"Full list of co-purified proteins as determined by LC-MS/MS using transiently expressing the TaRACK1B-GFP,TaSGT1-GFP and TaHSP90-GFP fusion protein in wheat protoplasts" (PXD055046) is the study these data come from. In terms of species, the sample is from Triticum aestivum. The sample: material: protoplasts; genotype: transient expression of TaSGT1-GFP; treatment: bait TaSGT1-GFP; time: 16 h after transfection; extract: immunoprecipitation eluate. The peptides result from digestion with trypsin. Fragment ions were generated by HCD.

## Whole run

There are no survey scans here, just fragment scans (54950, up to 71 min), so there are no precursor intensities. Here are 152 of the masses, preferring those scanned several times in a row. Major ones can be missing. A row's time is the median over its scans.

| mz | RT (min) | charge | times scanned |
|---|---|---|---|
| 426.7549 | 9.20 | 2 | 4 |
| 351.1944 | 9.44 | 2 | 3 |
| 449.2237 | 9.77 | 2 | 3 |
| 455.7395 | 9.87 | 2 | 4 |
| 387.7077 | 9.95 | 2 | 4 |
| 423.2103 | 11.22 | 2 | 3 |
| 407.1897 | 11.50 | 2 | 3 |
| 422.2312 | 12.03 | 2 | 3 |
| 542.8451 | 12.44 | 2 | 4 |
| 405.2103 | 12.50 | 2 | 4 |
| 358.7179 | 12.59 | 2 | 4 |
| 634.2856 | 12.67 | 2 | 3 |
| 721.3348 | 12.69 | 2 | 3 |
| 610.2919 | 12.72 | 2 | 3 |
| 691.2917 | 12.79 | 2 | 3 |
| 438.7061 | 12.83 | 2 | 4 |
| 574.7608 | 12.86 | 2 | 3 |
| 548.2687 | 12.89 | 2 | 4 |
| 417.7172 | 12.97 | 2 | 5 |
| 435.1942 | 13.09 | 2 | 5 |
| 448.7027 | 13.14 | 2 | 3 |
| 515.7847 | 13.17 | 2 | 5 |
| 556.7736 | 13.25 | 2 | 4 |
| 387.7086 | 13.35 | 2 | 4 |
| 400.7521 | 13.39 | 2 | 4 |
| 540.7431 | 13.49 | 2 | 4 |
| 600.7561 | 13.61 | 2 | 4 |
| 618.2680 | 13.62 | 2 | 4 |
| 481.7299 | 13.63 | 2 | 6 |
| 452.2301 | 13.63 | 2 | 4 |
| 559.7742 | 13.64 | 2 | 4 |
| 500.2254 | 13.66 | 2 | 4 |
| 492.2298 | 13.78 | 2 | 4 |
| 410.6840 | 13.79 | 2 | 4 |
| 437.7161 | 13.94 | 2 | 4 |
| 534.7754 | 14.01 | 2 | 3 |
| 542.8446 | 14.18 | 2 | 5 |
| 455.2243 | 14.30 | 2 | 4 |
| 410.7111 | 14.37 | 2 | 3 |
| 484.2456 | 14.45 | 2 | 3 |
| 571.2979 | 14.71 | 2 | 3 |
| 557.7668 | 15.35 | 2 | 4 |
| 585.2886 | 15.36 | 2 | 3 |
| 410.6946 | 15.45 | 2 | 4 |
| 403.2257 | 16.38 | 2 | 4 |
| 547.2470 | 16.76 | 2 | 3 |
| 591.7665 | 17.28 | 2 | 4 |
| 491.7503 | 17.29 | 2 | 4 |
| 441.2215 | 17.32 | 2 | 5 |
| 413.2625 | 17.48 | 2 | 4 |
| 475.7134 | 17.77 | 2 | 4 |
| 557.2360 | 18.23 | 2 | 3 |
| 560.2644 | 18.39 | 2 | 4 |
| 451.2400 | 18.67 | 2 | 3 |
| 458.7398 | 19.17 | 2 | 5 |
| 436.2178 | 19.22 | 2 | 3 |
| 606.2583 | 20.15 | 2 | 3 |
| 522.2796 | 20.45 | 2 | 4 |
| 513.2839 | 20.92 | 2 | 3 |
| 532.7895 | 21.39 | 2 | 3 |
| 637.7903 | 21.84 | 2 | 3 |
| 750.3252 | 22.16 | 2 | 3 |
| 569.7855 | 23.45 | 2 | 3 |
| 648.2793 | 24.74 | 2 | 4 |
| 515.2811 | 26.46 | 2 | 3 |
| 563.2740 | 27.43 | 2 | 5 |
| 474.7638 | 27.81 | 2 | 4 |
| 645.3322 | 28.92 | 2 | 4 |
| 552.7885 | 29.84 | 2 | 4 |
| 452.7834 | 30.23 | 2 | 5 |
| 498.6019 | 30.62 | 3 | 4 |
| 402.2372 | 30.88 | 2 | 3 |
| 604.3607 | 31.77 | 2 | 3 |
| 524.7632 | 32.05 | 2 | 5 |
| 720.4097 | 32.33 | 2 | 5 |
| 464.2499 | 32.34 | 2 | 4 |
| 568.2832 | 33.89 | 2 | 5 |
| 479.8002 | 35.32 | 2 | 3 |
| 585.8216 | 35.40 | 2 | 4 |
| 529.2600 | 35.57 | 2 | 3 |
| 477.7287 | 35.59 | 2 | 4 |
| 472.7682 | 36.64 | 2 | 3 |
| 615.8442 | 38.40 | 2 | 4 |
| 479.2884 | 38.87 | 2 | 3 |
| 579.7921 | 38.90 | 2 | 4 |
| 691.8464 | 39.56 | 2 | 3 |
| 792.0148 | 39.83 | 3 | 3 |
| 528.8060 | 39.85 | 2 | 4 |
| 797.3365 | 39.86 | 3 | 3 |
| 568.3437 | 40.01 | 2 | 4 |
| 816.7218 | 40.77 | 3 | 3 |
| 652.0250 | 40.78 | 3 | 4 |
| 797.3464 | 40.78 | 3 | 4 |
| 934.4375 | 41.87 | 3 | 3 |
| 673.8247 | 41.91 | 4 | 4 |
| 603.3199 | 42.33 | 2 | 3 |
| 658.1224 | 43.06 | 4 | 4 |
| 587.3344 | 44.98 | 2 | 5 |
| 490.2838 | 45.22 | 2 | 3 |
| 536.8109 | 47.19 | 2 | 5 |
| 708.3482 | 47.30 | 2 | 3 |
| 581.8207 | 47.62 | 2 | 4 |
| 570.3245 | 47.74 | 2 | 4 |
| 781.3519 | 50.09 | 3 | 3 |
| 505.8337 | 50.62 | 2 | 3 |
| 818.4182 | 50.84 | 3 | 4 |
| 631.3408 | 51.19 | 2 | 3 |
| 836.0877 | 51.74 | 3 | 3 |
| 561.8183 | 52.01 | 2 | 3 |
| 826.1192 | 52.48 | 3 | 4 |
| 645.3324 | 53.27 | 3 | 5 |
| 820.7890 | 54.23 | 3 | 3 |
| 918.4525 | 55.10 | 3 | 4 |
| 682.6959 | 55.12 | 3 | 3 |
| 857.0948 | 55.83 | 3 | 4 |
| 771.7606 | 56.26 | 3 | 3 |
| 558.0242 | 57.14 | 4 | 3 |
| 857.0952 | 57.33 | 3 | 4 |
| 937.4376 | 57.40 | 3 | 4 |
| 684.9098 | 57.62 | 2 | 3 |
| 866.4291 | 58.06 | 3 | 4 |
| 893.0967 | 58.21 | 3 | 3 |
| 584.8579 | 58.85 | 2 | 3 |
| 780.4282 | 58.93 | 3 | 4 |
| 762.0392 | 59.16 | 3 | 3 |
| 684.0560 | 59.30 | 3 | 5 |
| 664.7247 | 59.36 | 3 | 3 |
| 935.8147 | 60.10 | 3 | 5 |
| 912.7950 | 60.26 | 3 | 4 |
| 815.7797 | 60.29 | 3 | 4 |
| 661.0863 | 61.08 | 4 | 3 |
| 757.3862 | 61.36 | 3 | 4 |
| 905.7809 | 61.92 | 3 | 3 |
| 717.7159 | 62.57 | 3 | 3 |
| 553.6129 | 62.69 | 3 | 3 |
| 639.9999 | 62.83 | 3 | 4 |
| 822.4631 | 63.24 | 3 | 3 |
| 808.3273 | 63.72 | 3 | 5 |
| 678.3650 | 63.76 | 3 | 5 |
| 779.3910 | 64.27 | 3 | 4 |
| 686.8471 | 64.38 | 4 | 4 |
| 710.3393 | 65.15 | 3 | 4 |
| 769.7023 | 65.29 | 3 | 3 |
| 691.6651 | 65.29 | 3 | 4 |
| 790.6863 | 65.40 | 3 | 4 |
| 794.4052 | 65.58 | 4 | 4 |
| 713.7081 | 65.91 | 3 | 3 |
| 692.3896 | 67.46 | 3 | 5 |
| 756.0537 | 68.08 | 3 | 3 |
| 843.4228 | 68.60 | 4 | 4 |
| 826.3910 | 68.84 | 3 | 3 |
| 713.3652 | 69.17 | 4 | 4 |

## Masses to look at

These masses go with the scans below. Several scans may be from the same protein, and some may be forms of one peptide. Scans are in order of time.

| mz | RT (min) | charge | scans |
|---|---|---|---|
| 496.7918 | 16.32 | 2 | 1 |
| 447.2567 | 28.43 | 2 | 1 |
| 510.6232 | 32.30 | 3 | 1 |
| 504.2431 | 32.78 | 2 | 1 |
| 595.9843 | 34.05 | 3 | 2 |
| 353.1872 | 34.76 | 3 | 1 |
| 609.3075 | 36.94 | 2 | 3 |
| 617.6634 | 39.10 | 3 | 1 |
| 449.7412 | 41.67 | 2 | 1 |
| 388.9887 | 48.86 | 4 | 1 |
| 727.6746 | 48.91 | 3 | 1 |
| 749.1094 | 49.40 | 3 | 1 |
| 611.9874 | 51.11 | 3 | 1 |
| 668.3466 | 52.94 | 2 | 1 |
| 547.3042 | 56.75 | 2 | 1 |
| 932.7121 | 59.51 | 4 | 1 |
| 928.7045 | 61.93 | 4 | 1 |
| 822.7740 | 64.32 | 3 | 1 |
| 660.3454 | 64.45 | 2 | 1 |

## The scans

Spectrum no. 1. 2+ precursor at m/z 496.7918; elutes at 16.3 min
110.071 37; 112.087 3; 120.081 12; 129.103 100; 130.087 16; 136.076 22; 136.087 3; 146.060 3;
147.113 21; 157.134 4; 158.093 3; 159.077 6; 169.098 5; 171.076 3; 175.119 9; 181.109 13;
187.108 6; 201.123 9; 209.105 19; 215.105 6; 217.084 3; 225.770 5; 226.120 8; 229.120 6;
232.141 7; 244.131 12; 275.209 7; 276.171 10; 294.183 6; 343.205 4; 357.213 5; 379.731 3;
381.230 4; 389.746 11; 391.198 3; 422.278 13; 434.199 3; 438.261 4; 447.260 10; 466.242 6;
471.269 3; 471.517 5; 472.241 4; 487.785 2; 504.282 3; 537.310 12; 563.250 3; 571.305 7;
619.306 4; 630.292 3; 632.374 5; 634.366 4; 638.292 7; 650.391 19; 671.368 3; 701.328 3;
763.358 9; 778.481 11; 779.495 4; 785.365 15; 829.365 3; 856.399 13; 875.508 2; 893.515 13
Assignment: VDKIDFKK [0.99]
Assigned peaks:
* 129.103 = y1-18
* 147.113 = y1
* 650.391 = y5
* 130.087 = y1-17
* 893.515 = y7
* 422.278 = y3
* 537.310 = y4
* 120.081 = imm F
* 778.481 = y6
* 389.746 = y6^2+
* 447.260 = y7^2+
* 571.305 = b5
* 275.209 = y2
* 187.108 = a2
* 215.105 = b2
* 632.374 = y5-18
* 357.213 = DKI internal
* 472.241 = DKID internal
* 438.261 = y7-18^2+
* 381.230 = y6-17^2+
* 504.282 = KIDF internal
* 391.198 = DFK internal
* 875.508 = y7-18
* 487.785 = p-18^2+

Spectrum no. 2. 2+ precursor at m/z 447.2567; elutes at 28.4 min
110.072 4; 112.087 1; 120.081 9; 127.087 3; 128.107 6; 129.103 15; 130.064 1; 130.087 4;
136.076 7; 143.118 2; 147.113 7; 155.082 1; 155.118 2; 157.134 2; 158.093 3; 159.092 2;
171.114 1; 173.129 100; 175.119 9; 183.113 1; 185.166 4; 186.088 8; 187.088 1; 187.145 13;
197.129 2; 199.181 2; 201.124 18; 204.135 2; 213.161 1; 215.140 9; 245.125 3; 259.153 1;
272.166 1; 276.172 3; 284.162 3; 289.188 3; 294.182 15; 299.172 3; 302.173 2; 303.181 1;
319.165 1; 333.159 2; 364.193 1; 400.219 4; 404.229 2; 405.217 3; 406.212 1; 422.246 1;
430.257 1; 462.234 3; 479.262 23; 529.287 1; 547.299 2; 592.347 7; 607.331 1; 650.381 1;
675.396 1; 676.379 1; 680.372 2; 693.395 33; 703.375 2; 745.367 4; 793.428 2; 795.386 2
Assignment: TVTIGQFK [0.95]
Assigned peaks:
* 173.129 = a2
* 693.395 = y6
* 479.262 = y4
* 201.124 = b2
* 129.103 = y1-18
* 294.182 = y2
* 187.145 = TI-28 internal
* 120.081 = imm F
* 215.140 = TI internal
* 186.088 = GQ internal
* 592.347 = y5
* 147.113 = y1
* 130.087 = y1-17
* 400.219 = TIGQ internal
* 299.172 = IGQ internal
* 405.217 = y3-17
* 284.162 = b3-18
* 158.093 = GQ-28 internal
* 462.234 = y4-17
* 276.172 = y2-18
* 143.118 = IG-28 internal
* 197.129 = TI-18 internal
* 404.229 = y3-18
* 302.173 = b3
* 333.159 = GQF internal
* 171.114 = IG internal
* 183.113 = b2-18

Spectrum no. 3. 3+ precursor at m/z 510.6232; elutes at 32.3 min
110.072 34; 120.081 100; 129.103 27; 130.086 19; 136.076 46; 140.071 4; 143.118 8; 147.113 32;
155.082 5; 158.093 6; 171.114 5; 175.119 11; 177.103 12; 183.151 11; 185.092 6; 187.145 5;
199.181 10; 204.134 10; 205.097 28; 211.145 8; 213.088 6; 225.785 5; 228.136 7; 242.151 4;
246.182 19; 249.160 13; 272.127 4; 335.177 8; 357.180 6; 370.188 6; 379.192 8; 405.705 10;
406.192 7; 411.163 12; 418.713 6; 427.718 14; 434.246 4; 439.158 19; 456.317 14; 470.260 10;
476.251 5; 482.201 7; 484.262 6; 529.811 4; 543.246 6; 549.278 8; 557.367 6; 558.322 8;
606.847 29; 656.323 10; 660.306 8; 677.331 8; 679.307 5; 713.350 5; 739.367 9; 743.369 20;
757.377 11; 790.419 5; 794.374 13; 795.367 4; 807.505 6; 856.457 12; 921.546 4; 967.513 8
Assignment: FGLPGHNHLTPIVK [0.99]
Assigned peaks:
* 120.081 = imm F
* 110.072 = imm H
* 147.113 = y1
* 606.847 = y11^2+
* 205.097 = b2
* 129.103 = y1-18
* 130.086 = y1-17
* 246.182 = y2
* 456.317 = y4
* 177.103 = a2
* 183.151 = LP-28 internal
* 656.323 = PGHNHL internal
* 211.145 = LP internal
* 143.118 = GL-28 internal
* 558.322 = y10^2+
* 557.367 = y5
* 543.246 = PGHNH internal
* 807.505 = y7
* 171.114 = GL internal
* 155.082 = PG internal
* 529.811 = y9^2+
* 921.546 = y8

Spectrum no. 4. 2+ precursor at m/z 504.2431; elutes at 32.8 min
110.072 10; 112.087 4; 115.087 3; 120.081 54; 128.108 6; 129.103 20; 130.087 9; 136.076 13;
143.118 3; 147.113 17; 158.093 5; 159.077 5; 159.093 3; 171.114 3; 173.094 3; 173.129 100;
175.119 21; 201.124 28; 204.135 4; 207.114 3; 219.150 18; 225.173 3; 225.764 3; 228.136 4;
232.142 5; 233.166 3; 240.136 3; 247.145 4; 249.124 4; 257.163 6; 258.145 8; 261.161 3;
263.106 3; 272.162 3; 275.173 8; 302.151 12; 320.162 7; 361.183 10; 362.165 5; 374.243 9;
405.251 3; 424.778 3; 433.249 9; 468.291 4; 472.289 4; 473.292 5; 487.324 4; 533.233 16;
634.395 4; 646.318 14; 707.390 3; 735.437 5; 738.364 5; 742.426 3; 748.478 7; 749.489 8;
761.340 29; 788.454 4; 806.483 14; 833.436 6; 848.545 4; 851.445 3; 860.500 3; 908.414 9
Assignment: VFDIGDEGR [0.99]
Assigned peaks:
* 120.081 = imm F
* 761.340 = y7
* 175.119 = y1
* 219.150 = a2
* 533.233 = y5
* 646.318 = y6
* 361.183 = y3
* 908.414 = y8
* 158.093 = y1-17
* 232.142 = y2
* 112.087 = imm R-17
* 247.145 = b2

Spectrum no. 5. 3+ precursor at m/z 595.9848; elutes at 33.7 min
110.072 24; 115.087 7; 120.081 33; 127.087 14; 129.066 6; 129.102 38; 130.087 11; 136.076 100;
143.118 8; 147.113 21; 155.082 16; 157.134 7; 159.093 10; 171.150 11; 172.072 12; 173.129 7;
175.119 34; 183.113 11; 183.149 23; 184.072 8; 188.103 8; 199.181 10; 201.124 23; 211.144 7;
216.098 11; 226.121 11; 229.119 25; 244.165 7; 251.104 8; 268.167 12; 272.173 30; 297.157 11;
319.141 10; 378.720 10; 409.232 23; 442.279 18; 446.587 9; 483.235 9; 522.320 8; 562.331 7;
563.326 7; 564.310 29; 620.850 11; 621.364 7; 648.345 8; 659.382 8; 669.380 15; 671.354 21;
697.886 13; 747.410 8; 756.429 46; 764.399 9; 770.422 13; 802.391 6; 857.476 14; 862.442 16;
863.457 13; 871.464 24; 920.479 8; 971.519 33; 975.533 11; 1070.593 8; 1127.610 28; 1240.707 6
Assignment: IDYGPLGVNTPHIHPR [0.99]
Assigned peaks:
* 136.076 = imm Y
* 756.429 = y6
* 175.119 = y1
* 971.519 = y8
* 272.173 = y2
* 564.310 = y10^2+
* 1127.610 = y10
* 229.119 = b2
* 110.072 = imm H
* 409.232 = y3
* 201.124 = a2
* 183.149 = PL-28 internal
* 155.082 = GP internal
* 669.380 = y12^2+
* 857.476 = y7
* 127.087 = GP-28 internal
* 697.886 = y13^2+
* 770.422 = y14-18^2+
* 268.167 = GPL internal
* 216.098 = NT internal
* 620.850 = y11^2+
* 378.720 = y6^2+
* 188.103 = NT-28 internal
* 522.320 = y4
* 659.382 = y5
* 1070.593 = y9
* 211.144 = PL internal
* 1240.707 = y11

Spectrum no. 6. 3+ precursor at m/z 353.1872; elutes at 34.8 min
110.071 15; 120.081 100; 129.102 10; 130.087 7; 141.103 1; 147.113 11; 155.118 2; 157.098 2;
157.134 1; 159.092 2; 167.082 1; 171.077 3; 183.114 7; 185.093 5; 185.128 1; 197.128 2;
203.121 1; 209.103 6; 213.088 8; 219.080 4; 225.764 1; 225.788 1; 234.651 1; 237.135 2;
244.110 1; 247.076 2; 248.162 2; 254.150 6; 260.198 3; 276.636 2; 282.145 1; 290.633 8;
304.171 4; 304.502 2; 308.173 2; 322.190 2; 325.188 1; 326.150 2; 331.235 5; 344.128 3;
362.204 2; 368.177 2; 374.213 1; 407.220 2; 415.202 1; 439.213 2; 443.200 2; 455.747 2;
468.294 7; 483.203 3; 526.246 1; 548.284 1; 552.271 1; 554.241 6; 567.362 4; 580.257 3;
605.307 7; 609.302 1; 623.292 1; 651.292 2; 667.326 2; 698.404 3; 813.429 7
Assignment: FPDMVHALK [0.99]
Assigned peaks:
* 120.081 = imm F
* 110.071 = imm H
* 147.113 = y1
* 129.102 = y1-18
* 213.088 = PD internal
* 813.429 = y7
* 130.087 = y1-17
* 468.294 = y4
* 209.103 = HA internal
* 185.093 = PD-28 internal
* 331.235 = y3
* 219.080 = DM-28 internal
* 567.362 = y5
* 483.203 = DMVH internal
* 344.128 = PDM internal
* 698.404 = y6
* 260.198 = y2
* 580.257 = PDMVH internal
* 247.076 = DM internal
* 651.292 = PDMVHA internal
* 443.200 = PDMV internal
* 439.213 = MVHA internal
* 368.177 = MVH internal
* 237.135 = VH internal
* 308.173 = VHA internal
* 322.190 = HAL internal
* 407.220 = y7^2+
* 455.747 = y8^2+
* 157.134 = AL-28 internal
* 234.651 = y4^2+
* 185.128 = AL internal

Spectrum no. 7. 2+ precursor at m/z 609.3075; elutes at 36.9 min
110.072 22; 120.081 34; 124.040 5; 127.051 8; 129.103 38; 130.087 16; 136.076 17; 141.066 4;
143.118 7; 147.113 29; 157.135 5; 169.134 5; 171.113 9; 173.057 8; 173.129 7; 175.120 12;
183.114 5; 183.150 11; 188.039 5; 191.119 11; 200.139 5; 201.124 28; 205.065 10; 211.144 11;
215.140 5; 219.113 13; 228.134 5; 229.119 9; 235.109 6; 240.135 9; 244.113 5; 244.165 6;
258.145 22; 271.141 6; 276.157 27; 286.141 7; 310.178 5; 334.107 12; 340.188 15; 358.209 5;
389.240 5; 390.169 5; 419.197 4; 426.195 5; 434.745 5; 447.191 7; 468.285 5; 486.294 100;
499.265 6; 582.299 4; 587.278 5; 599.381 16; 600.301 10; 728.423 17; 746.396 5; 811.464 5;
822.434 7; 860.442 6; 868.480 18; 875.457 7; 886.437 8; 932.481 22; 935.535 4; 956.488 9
Assignment: GDLGM(ox)EIPIEK [0.99]
Assigned peaks:
* 486.294 = y4
* 129.103 = y1-18
* 147.113 = y1
* 276.157 = y2
* 258.145 = a3
* 932.481 = y8
* 868.480 = y8-64
* 728.423 = y6
* 599.381 = y5
* 130.087 = y1-17
* 340.188 = EIP internal
* 334.107 = GM(ox)E internal
* 600.301 = p-18^2+
* 173.057 = b2
* 447.191 = LGM(ox)E internal
* 875.457 = y7
* 286.141 = b3
* 390.169 = M(ox)EI internal
* 811.464 = y7-64
* 389.240 = y3
* 468.285 = y4-18

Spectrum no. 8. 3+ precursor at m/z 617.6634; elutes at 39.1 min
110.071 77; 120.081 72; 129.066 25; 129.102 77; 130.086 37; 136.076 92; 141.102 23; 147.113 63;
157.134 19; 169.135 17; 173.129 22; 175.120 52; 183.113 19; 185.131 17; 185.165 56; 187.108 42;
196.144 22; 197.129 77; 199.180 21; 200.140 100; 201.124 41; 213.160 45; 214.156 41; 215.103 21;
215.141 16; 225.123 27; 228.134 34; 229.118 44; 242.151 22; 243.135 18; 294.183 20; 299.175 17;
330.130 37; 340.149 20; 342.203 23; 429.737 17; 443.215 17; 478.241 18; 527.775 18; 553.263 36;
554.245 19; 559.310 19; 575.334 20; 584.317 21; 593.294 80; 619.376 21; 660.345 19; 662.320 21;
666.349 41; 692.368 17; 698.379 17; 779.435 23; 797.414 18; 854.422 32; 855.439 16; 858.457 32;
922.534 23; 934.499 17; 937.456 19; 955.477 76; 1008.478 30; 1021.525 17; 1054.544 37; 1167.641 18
Assignment: QLDVDILVTGHTHQFK [0.99]
Assigned peaks:
* 129.102 = y1-18
* 110.071 = imm H
* 955.477 = y8
* 120.081 = imm F
* 147.113 = y1
* 214.156 = a2
* 666.349 = b6-18
* 1054.544 = y9
* 330.130 = DVD internal
* 130.086 = y1-17
* 553.263 = b5-18
* 854.422 = y7
* 225.123 = b2-17
* 779.435 = b7-18
* 342.203 = DIL internal
* 242.151 = b2
* 584.317 = y10^2+
* 294.183 = y2
* 340.149 = b3-17
* 660.345 = y5
* 554.245 = b5-17
* 937.456 = y8-18
* 797.414 = y6
* 1167.641 = y10
* 478.241 = y8^2+
* 527.775 = y9^2+
* 698.379 = y12^2+
* 443.215 = LDVD internal

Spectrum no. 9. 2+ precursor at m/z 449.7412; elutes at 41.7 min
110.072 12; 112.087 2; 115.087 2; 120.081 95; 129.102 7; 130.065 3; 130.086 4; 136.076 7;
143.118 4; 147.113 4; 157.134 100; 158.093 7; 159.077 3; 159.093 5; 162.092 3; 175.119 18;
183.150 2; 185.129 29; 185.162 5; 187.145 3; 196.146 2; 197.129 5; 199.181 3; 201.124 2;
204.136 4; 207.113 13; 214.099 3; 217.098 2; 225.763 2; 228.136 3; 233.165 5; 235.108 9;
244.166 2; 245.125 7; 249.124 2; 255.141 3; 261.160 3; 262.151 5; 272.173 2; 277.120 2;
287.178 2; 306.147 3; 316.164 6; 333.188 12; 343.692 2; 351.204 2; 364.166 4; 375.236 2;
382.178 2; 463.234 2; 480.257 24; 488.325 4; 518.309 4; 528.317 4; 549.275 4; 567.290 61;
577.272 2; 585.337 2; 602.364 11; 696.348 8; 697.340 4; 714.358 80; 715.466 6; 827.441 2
Assignment: ALFSFASR [0.99]
Assigned peaks:
* 157.134 = a2
* 120.081 = imm F
* 714.358 = y6
* 567.290 = y5
* 185.129 = b2
* 480.257 = y4
* 175.119 = y1
* 207.113 = FS-28 internal
* 333.188 = y3
* 235.108 = FS internal
* 696.348 = y6-18
* 158.093 = y1-17
* 245.125 = y2-17
* 316.164 = y3-17
* 233.165 = LF-28 internal
* 262.151 = y2
* 364.166 = FSF-18 internal
* 549.275 = y5-18
* 159.077 = AS internal
* 261.160 = LF internal
* 306.147 = SFA internal
* 112.087 = imm R-17
* 382.178 = FSF internal
* 827.441 = y7
* 463.234 = y4-17
* 217.098 = FS-18 internal

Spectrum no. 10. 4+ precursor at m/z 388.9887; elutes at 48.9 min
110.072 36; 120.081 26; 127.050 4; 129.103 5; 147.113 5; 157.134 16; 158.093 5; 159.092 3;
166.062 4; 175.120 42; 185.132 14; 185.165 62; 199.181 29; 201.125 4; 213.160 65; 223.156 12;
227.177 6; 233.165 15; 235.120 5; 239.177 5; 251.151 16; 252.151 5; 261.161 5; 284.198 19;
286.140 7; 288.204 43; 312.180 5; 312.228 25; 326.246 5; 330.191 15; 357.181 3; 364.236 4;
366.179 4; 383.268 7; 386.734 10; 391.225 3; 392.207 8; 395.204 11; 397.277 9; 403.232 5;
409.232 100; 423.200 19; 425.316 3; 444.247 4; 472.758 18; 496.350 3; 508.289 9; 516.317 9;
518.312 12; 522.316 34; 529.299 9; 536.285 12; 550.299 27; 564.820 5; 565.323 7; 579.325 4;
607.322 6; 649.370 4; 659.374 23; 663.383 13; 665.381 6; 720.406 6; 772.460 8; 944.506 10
Assignment: VLVLALGDLHIPHR [0.99]
Assigned peaks:
* 409.232 = y3
* 213.160 = b2
* 185.165 = a2
* 175.120 = y1
* 110.072 = imm H
* 522.316 = y4
* 312.228 = b3
* 659.374 = y5
* 284.198 = VLA internal
* 423.200 = GDLH internal
* 472.758 = y8^2+
* 251.151 = LH internal
* 330.191 = y5^2+
* 223.156 = LH-28 internal
* 386.734 = y6^2+
* 944.506 = y8
* 516.317 = b10^2+
* 529.299 = y9^2+
* 772.460 = y6
* 392.207 = y3-17
* 565.323 = y10^2+ 13C
* 286.140 = LGD internal
* 312.180 = y2
* 564.820 = y10^2+
* 235.120 = PH internal
* 326.246 = LVL internal
* 158.093 = y1-17
* 444.247 = y7^2+
* 364.236 = LHI internal
* 366.179 = DLH internal
* 357.181 = ALGD internal
* 425.316 = b4
* 496.350 = b5

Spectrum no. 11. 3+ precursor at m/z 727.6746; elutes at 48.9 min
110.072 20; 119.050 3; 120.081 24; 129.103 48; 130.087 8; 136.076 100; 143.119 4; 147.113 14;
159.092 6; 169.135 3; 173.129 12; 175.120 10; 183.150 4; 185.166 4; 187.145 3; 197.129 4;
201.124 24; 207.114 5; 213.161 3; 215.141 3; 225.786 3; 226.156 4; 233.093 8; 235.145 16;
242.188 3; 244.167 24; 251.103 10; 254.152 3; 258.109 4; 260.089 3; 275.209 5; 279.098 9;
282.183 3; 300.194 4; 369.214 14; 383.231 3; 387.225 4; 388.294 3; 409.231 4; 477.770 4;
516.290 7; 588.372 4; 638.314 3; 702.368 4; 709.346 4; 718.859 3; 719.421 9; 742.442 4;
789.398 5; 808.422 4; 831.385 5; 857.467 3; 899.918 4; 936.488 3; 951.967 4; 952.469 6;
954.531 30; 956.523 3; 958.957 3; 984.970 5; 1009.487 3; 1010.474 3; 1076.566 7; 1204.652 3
Assignment: YDGSFEDYKDELMAEIKK [0.99]
Assigned peaks:
* 136.076 = imm Y
* 129.103 = y1-18
* 120.081 = imm F
* 147.113 = y1
* 251.103 = a2
* 279.098 = b2
* 719.421 = y6
* 130.087 = y1-17
* 1076.566 = y9
* 952.469 = y16^2+ 13C
* 275.209 = y2
* 951.967 = y16^2+
* 588.372 = y5
* 1009.487 = y17^2+
* 1204.652 = y10
* 260.089 = DGS internal
* 388.294 = y3

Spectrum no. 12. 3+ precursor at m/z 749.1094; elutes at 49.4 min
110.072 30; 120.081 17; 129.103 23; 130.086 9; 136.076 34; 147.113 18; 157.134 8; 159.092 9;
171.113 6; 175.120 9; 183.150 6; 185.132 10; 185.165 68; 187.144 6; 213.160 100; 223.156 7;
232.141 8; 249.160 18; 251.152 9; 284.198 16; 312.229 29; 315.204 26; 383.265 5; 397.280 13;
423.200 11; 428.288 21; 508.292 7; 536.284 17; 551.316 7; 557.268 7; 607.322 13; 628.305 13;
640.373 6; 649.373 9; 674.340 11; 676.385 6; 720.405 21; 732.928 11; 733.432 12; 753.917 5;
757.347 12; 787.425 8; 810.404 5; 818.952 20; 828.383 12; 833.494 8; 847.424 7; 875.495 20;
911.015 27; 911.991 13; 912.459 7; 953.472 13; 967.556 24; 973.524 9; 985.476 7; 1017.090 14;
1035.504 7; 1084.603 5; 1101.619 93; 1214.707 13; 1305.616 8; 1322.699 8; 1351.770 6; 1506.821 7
Compared with scan 10, this peptide measures about 692.38 Da heavier. Shared peaks include that scan's b2 and b3. Shifted by that mass, divided by the ion's charge: that scan's y3 to 1101.619 (y10 here), y4 to 1214.707 (y11 here), y5 to 1351.770 (y12 here), y5^2+ to 676.385 (y12^2+ here), y6^2+ to 732.928 (y13^2+ here).
Assignment: VLVLALGDLHIPHRAPDLPAK [0.99]
Assigned peaks:
* 213.160 = b2
* 1101.619 = y10
* 185.165 = a2
* 110.072 = imm H
* 312.229 = b3
* 911.015 = y17^2+
* 315.204 = y3
* 967.556 = y18^2+
* 129.103 = y1-18
* 428.288 = y4
* 818.952 = y15^2+
* 875.495 = y16^2+
* 147.113 = y1
* 284.198 = VLA internal
* 1017.090 = y19^2+
* 1214.707 = y11
* 397.280 = LVLA internal
* 733.432 = y13^2+ 13C
* 423.200 = GDLH internal
* 674.340 = PHRAPD internal
* 732.928 = y13^2+
* 251.152 = LH internal
* 130.086 = y1-17
* 551.316 = y10^2+
* 223.156 = LH-28 internal
* 640.373 = y6
* 676.385 = y12^2+
* 171.113 = LG internal
* 1351.770 = y12
* 1084.603 = y10-17

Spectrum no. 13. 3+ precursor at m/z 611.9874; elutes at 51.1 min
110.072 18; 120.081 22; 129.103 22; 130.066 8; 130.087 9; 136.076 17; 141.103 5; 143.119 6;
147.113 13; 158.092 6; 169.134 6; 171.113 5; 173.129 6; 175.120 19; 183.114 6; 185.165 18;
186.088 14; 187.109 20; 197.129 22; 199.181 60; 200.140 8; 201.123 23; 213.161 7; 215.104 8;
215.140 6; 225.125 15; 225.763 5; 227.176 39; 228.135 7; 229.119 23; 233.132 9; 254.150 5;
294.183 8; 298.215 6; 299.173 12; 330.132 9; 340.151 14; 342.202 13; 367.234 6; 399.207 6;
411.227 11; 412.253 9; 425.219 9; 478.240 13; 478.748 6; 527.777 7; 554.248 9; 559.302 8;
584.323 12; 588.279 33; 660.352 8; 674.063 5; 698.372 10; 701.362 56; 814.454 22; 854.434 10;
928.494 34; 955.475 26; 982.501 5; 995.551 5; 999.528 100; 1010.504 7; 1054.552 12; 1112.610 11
Against scan 8, the neutral mass is about 17.03 Da lighter. The peaks in common include scan 8's y5, y7, y8, y8^2+, y9, y9^2+, y10^2+ and y12^2+. Shifted by that mass: scan 8's b2 to 225.125.
Assignment: (pyro)-QLDVDILVTGHTHQFK [0.99]
Assigned peaks:
* 955.475 = y8
* 120.081 = imm F
* 129.103 = y1-18
* 197.129 = a2
* 110.072 = imm H
* 225.125 = b2
* 340.151 = b3
* 147.113 = y1
* 342.202 = DIL internal
* 478.240 = y8^2+
* 584.323 = y10^2+
* 1054.552 = y9
* 854.434 = y7
* 698.372 = y12^2+
* 330.132 = DVD internal
* 130.087 = y1-17
* 554.248 = b5
* 294.183 = y2
* 559.302 = y4
* 660.352 = y5
* 527.777 = y9^2+
* 399.207 = y6^2+

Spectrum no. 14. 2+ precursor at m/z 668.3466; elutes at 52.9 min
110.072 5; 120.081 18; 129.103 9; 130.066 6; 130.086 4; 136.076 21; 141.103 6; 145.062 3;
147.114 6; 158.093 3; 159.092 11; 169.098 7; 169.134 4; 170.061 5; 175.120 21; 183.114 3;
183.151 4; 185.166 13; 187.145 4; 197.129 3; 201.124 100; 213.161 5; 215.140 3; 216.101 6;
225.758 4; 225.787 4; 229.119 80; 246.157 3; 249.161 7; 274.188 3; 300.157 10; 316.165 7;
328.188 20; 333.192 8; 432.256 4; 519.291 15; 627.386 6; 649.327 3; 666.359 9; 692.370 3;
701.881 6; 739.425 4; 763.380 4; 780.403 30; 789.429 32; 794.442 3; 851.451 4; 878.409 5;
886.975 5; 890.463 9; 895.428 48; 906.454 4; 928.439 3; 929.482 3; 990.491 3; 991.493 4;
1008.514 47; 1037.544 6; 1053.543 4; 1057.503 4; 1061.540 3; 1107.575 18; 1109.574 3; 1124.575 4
Assignment: DIVLDNFSVSAR [0.99]
Assigned peaks:
* 201.124 = a2
* 229.119 = b2
* 895.428 = y8
* 1008.514 = y9
* 780.403 = y7
* 175.120 = y1
* 328.188 = b3
* 120.081 = imm F
* 1107.575 = y10
* 519.291 = y5
* 185.166 = IV-28 internal
* 666.359 = y6
* 333.192 = y3
* 316.165 = y3-17
* 213.161 = IV internal
* 878.409 = y8-17
* 991.493 = y9-17
* 432.256 = y4
* 763.380 = y7-17
* 158.093 = y1-17
* 246.157 = y2
* 649.327 = y6-17

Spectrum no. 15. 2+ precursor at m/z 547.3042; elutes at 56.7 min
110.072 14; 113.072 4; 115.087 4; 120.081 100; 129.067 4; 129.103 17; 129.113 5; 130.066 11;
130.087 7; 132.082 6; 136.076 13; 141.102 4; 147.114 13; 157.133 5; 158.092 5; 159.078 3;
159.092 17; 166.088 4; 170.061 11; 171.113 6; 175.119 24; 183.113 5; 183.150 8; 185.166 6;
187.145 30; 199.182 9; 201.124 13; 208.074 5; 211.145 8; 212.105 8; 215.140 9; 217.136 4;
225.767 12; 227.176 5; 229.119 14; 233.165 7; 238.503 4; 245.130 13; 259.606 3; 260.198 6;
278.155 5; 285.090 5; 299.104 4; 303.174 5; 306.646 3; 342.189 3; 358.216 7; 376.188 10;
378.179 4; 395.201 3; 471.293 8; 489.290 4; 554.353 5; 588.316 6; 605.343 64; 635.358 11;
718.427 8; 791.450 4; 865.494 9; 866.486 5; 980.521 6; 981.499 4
Assignment: LDFLPLYGR [0.99]
Assigned peaks:
* 120.081 = imm F
* 605.343 = y5
* 175.119 = y1
* 229.119 = b2
* 201.124 = a2
* 136.076 = imm Y
* 376.188 = b3
* 865.494 = y7
* 183.150 = LP-28 internal
* 718.427 = y6
* 211.145 = LP internal
* 358.216 = FLP internal
* 588.316 = y5-17
* 980.521 = y8
* 303.174 = y5^2+
* 158.092 = y1-17
* 129.113 = imm R
* 378.179 = y3-17
* 395.201 = y3

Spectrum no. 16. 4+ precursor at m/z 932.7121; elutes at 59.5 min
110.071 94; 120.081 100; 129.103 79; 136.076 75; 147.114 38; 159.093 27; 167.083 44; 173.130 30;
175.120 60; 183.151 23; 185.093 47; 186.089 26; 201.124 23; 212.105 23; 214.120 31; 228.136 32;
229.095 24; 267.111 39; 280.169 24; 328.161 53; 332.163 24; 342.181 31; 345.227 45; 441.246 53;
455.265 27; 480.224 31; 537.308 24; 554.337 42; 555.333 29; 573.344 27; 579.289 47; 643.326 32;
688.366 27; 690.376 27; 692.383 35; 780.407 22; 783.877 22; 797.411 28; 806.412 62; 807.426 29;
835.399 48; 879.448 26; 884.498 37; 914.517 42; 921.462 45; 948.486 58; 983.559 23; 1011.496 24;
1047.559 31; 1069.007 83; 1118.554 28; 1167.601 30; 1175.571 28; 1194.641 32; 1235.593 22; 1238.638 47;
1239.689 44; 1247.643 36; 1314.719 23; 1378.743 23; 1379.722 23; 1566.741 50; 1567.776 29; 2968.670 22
Assignment: HEGGVVINPGSGTGAHSSITYDVNPSFVLM(ox)DIDGLR [0.90]
Assigned peaks:
* 120.081 = imm F
* 110.071 = imm H
* 1069.007 = b22^2+
* 136.076 = imm Y
* 806.412 = b8
* 175.120 = y1
* 948.486 = y8
* 1566.741 = y30-17^2+
* 835.399 = y7
* 185.093 = PS internal
* 579.289 = b6
* 921.462 = b20-17^2+
* 345.227 = y3
* 167.083 = PS-18 internal
* 267.111 = b2
* 692.383 = b7
* 1194.641 = y10
* 228.136 = IN internal
* 480.224 = b5
* 1047.559 = y9
* 214.120 = VN internal
* 173.130 = SI-28 internal
* 555.333 = y5-18
* 1175.571 = b24^2+
* 1118.554 = b23^2+
* 573.344 = y5
* 688.366 = y6
* 879.448 = b19^2+
* 332.163 = PSF internal
* 1011.496 = b21^2+
* 212.105 = NP internal
* 983.559 = y9-64
* 1314.719 = y12-64
* 201.124 = SI internal

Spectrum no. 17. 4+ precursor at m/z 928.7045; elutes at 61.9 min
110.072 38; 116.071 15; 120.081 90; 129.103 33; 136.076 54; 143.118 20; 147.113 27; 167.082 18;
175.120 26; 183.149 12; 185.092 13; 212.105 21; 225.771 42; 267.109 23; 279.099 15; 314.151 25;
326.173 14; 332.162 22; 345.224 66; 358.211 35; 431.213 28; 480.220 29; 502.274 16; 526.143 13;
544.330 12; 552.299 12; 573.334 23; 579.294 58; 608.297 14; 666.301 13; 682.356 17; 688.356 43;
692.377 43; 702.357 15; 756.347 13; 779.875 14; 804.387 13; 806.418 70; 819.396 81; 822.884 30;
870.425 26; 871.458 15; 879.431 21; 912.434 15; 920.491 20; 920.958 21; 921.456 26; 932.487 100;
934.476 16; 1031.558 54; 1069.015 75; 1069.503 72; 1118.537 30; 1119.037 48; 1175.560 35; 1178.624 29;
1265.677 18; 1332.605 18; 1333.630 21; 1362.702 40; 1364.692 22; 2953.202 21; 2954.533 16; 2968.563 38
Relative to scan 16, the neutral mass is about 16.03 Da lighter. The peaks in common include that scan's b19^2+, b22^2+, b23^2+, b24^2+, y1, y3, y5 and y6. Shifted by that mass: scan 16's y10 to 1178.624.
Assignment: HEGGVVINPGSGTGAHSSITYDVNPSFVLMDIDGLR [0.99]
Assigned peaks:
* 932.487 = y8
* 120.081 = imm F
* 819.396 = y7
* 1069.015 = b22^2+
* 806.418 = b8
* 345.224 = y3
* 579.294 = b6
* 1031.558 = y9
* 136.076 = imm Y
* 1119.037 = b23^2+ 13C
* 688.356 = y6
* 692.377 = b7
* 1362.702 = y12
* 110.072 = imm H
* 1175.560 = b24^2+
* 822.884 = b18^2+
* 1118.537 = b23^2+
* 1178.624 = y10
* 480.220 = b5
* 175.120 = y1
* 870.425 = b19-18^2+
* 921.456 = b20-17^2+
* 314.151 = PSF-18 internal
* 267.109 = b2
* 573.334 = y5
* 332.162 = PSF internal
* 879.431 = b19^2+
* 920.958 = b20-18^2+
* 1333.630 = b15
* 1332.605 = b27-17^2+
* 1265.677 = y11
* 167.082 = PS-18 internal
* 279.099 = YD internal
* 185.092 = PS internal

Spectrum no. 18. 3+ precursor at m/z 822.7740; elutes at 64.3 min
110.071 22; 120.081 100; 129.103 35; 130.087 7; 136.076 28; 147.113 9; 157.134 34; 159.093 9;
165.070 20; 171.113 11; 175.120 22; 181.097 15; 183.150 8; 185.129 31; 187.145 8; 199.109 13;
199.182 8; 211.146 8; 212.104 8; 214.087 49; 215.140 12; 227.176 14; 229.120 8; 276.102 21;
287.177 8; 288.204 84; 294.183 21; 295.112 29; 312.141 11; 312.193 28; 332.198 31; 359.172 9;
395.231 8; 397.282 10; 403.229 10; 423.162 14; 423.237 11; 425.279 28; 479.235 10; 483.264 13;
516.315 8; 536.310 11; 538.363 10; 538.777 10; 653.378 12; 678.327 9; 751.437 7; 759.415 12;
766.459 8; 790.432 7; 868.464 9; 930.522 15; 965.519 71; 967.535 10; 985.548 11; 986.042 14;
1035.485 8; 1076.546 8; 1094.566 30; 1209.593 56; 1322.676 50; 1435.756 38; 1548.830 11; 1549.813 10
Assignment: ALFM(ox)QPTLLLLDEPTNHLDLR [0.99]
Assigned peaks:
* 120.081 = imm F
* 288.204 = y2
* 965.519 = y8
* 1209.593 = y10
* 1322.676 = y11
* 1435.756 = y12
* 157.134 = a2
* 332.198 = b3
* 185.129 = b2
* 1094.566 = y9
* 295.112 = FM(ox) internal
* 425.279 = PTLL internal
* 312.193 = PTL internal
* 110.071 = imm H
* 175.120 = y1
* 276.102 = M(ox)Q internal
* 294.183 = PTL-18 internal
* 930.522 = y16^2+
* 181.097 = PT-18 internal
* 986.042 = y17-17^2+
* 227.176 = LL internal
* 483.264 = y8^2+
* 199.109 = PT internal
* 653.378 = y5
* 215.140 = TL internal
* 1548.830 = y13
* 171.113 = PT-28 internal
* 985.548 = y17-18^2+
* 479.235 = b4
* 538.363 = PTLLL internal
* 403.229 = y3
* 538.777 = y9-18^2+
* 678.327 = PTNHLD internal
* 868.464 = y7
* 516.315 = y4
* 1076.546 = y9-18
* 187.145 = TL-28 internal
* 199.182 = LL-28 internal
* 229.120 = LD internal

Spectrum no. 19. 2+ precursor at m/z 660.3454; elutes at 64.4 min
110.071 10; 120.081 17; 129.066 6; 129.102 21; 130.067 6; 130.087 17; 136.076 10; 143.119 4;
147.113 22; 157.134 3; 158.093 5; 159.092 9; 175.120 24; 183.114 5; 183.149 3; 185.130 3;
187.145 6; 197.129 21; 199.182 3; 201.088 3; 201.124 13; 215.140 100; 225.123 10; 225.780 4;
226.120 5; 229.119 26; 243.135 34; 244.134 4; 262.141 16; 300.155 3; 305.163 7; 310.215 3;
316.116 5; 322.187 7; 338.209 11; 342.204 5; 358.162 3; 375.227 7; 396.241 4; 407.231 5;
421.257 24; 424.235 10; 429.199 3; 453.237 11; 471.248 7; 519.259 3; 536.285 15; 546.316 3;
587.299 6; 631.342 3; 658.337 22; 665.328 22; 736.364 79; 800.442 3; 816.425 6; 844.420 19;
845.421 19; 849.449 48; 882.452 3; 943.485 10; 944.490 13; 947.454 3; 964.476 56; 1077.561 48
Assignment: EILDIAEDVFR [0.99]
Assigned peaks:
* 215.140 = a2
* 736.364 = y6
* 964.476 = y8
* 1077.561 = y9
* 849.449 = y7
* 243.135 = b2
* 229.119 = LD internal
* 175.120 = y1
* 421.257 = y3
* 665.328 = y5
* 120.081 = imm F
* 536.285 = y4
* 201.124 = LD-28 internal
* 338.209 = b3-18
* 453.237 = b4-18
* 225.123 = b2-18
* 471.248 = b4
* 305.163 = y2-17
* 322.187 = y2
* 316.116 = AED internal
* 342.204 = ILD internal
* 158.093 = y1-17
* 185.130 = IA internal
* 429.199 = DIAE internal
* 947.454 = y8-17
* 157.134 = IA-28 internal
* 201.088 = AE internal
* 300.155 = DIA internal
* 519.259 = y4-17

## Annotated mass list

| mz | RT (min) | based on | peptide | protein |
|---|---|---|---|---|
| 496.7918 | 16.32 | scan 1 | VDKIDFKK | Vacuolar protein sorting-associated protein 29 (A0A341WWT4) |
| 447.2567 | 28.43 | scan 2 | TVTIGQFK | Vacuolar protein sorting-associated protein 29 (A0A341WWT4) |
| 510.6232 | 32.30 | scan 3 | FGLPGHNHLTPIVK | ABC transporter domain-containing protein (A0A9R1FMY9) |
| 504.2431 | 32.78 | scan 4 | VFDIGDEGR | Uncharacterized protein (A0A9R1MAR4) |
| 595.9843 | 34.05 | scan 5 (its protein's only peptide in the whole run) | IDYGPLGVNTPHIHPR | Germin-like protein (A0A9R1LYA0) (rests on one peptide) |
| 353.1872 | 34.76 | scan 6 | FPDMVHALK | - |
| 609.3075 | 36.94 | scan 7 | GDLGM(ox)EIPIEK | - |
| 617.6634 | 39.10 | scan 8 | QLDVDILVTGHTHQFK | Vacuolar protein sorting-associated protein 29 (A0A341WWT4) |
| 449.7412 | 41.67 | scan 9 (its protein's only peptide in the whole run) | ALFSFASR | AAA+ ATPase domain-containing protein (A0A3B6QL01) (rests on one peptide) |
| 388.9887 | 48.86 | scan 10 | VLVLALGDLHIPHR | Vacuolar protein sorting-associated protein 29 (A0A341WWT4) |
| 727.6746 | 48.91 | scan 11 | YDGSFEDYKDELMAEIKK | ABC transporter domain-containing protein (A0A9R1FMY9) |
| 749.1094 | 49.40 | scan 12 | VLVLALGDLHIPHRAPDLPAK | Vacuolar protein sorting-associated protein 29 (A0A341WWT4) |
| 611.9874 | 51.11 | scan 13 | (pyro)-QLDVDILVTGHTHQFK | Vacuolar protein sorting-associated protein 29 (A0A341WWT4) |
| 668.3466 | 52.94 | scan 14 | DIVLDNFSVSAR | ABC transporter domain-containing protein (A0A9R1FMY9) |
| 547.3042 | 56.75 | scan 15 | LDFLPLYGR | Uncharacterized protein (A0A9R1MAR4) |
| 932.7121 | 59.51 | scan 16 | HEGGVVINPGSGTGAHSSITYDVNPSFVLM(ox)DIDGLR | Vacuolar protein sorting-associated protein 29 (A0A341WWT4) |
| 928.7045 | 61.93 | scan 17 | HEGGVVINPGSGTGAHSSITYDVNPSFVLMDIDGLR | Vacuolar protein sorting-associated protein 29 (A0A341WWT4) |
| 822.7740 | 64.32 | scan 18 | ALFM(ox)QPTLLLLDEPTNHLDLR | ABC transporter domain-containing protein (A0A9R1FMY9) |
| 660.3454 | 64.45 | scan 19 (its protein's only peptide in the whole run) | EILDIAEDVFR | ACT domain-containing protein (A0A3B6HUU1) (rests on one peptide) |

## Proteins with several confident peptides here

- Scans 1, 2, 8, 10, 12, 13, 16 and 17: 6 peptides of Vacuolar protein sorting-associated protein 29 (A0A341WWT4). These scans cover residues 2-22, 75-82, 118-133, 137-172 and 187-194 of its 200 residues.
- Scans 3, 11, 14 and 18: 4 peptides of ABC transporter domain-containing protein (LOC123071343, A0A9R1FMY9). These scans cover residues 169-180, 328-348, 605-618 and 701-718 of its 722 residues.
- Scans 4 and 15: 2 peptides of Uncharacterized protein (CFC21_104836, A0A9R1MAR4). These scans cover residues 70-78 and 307-315 of its 356 residues.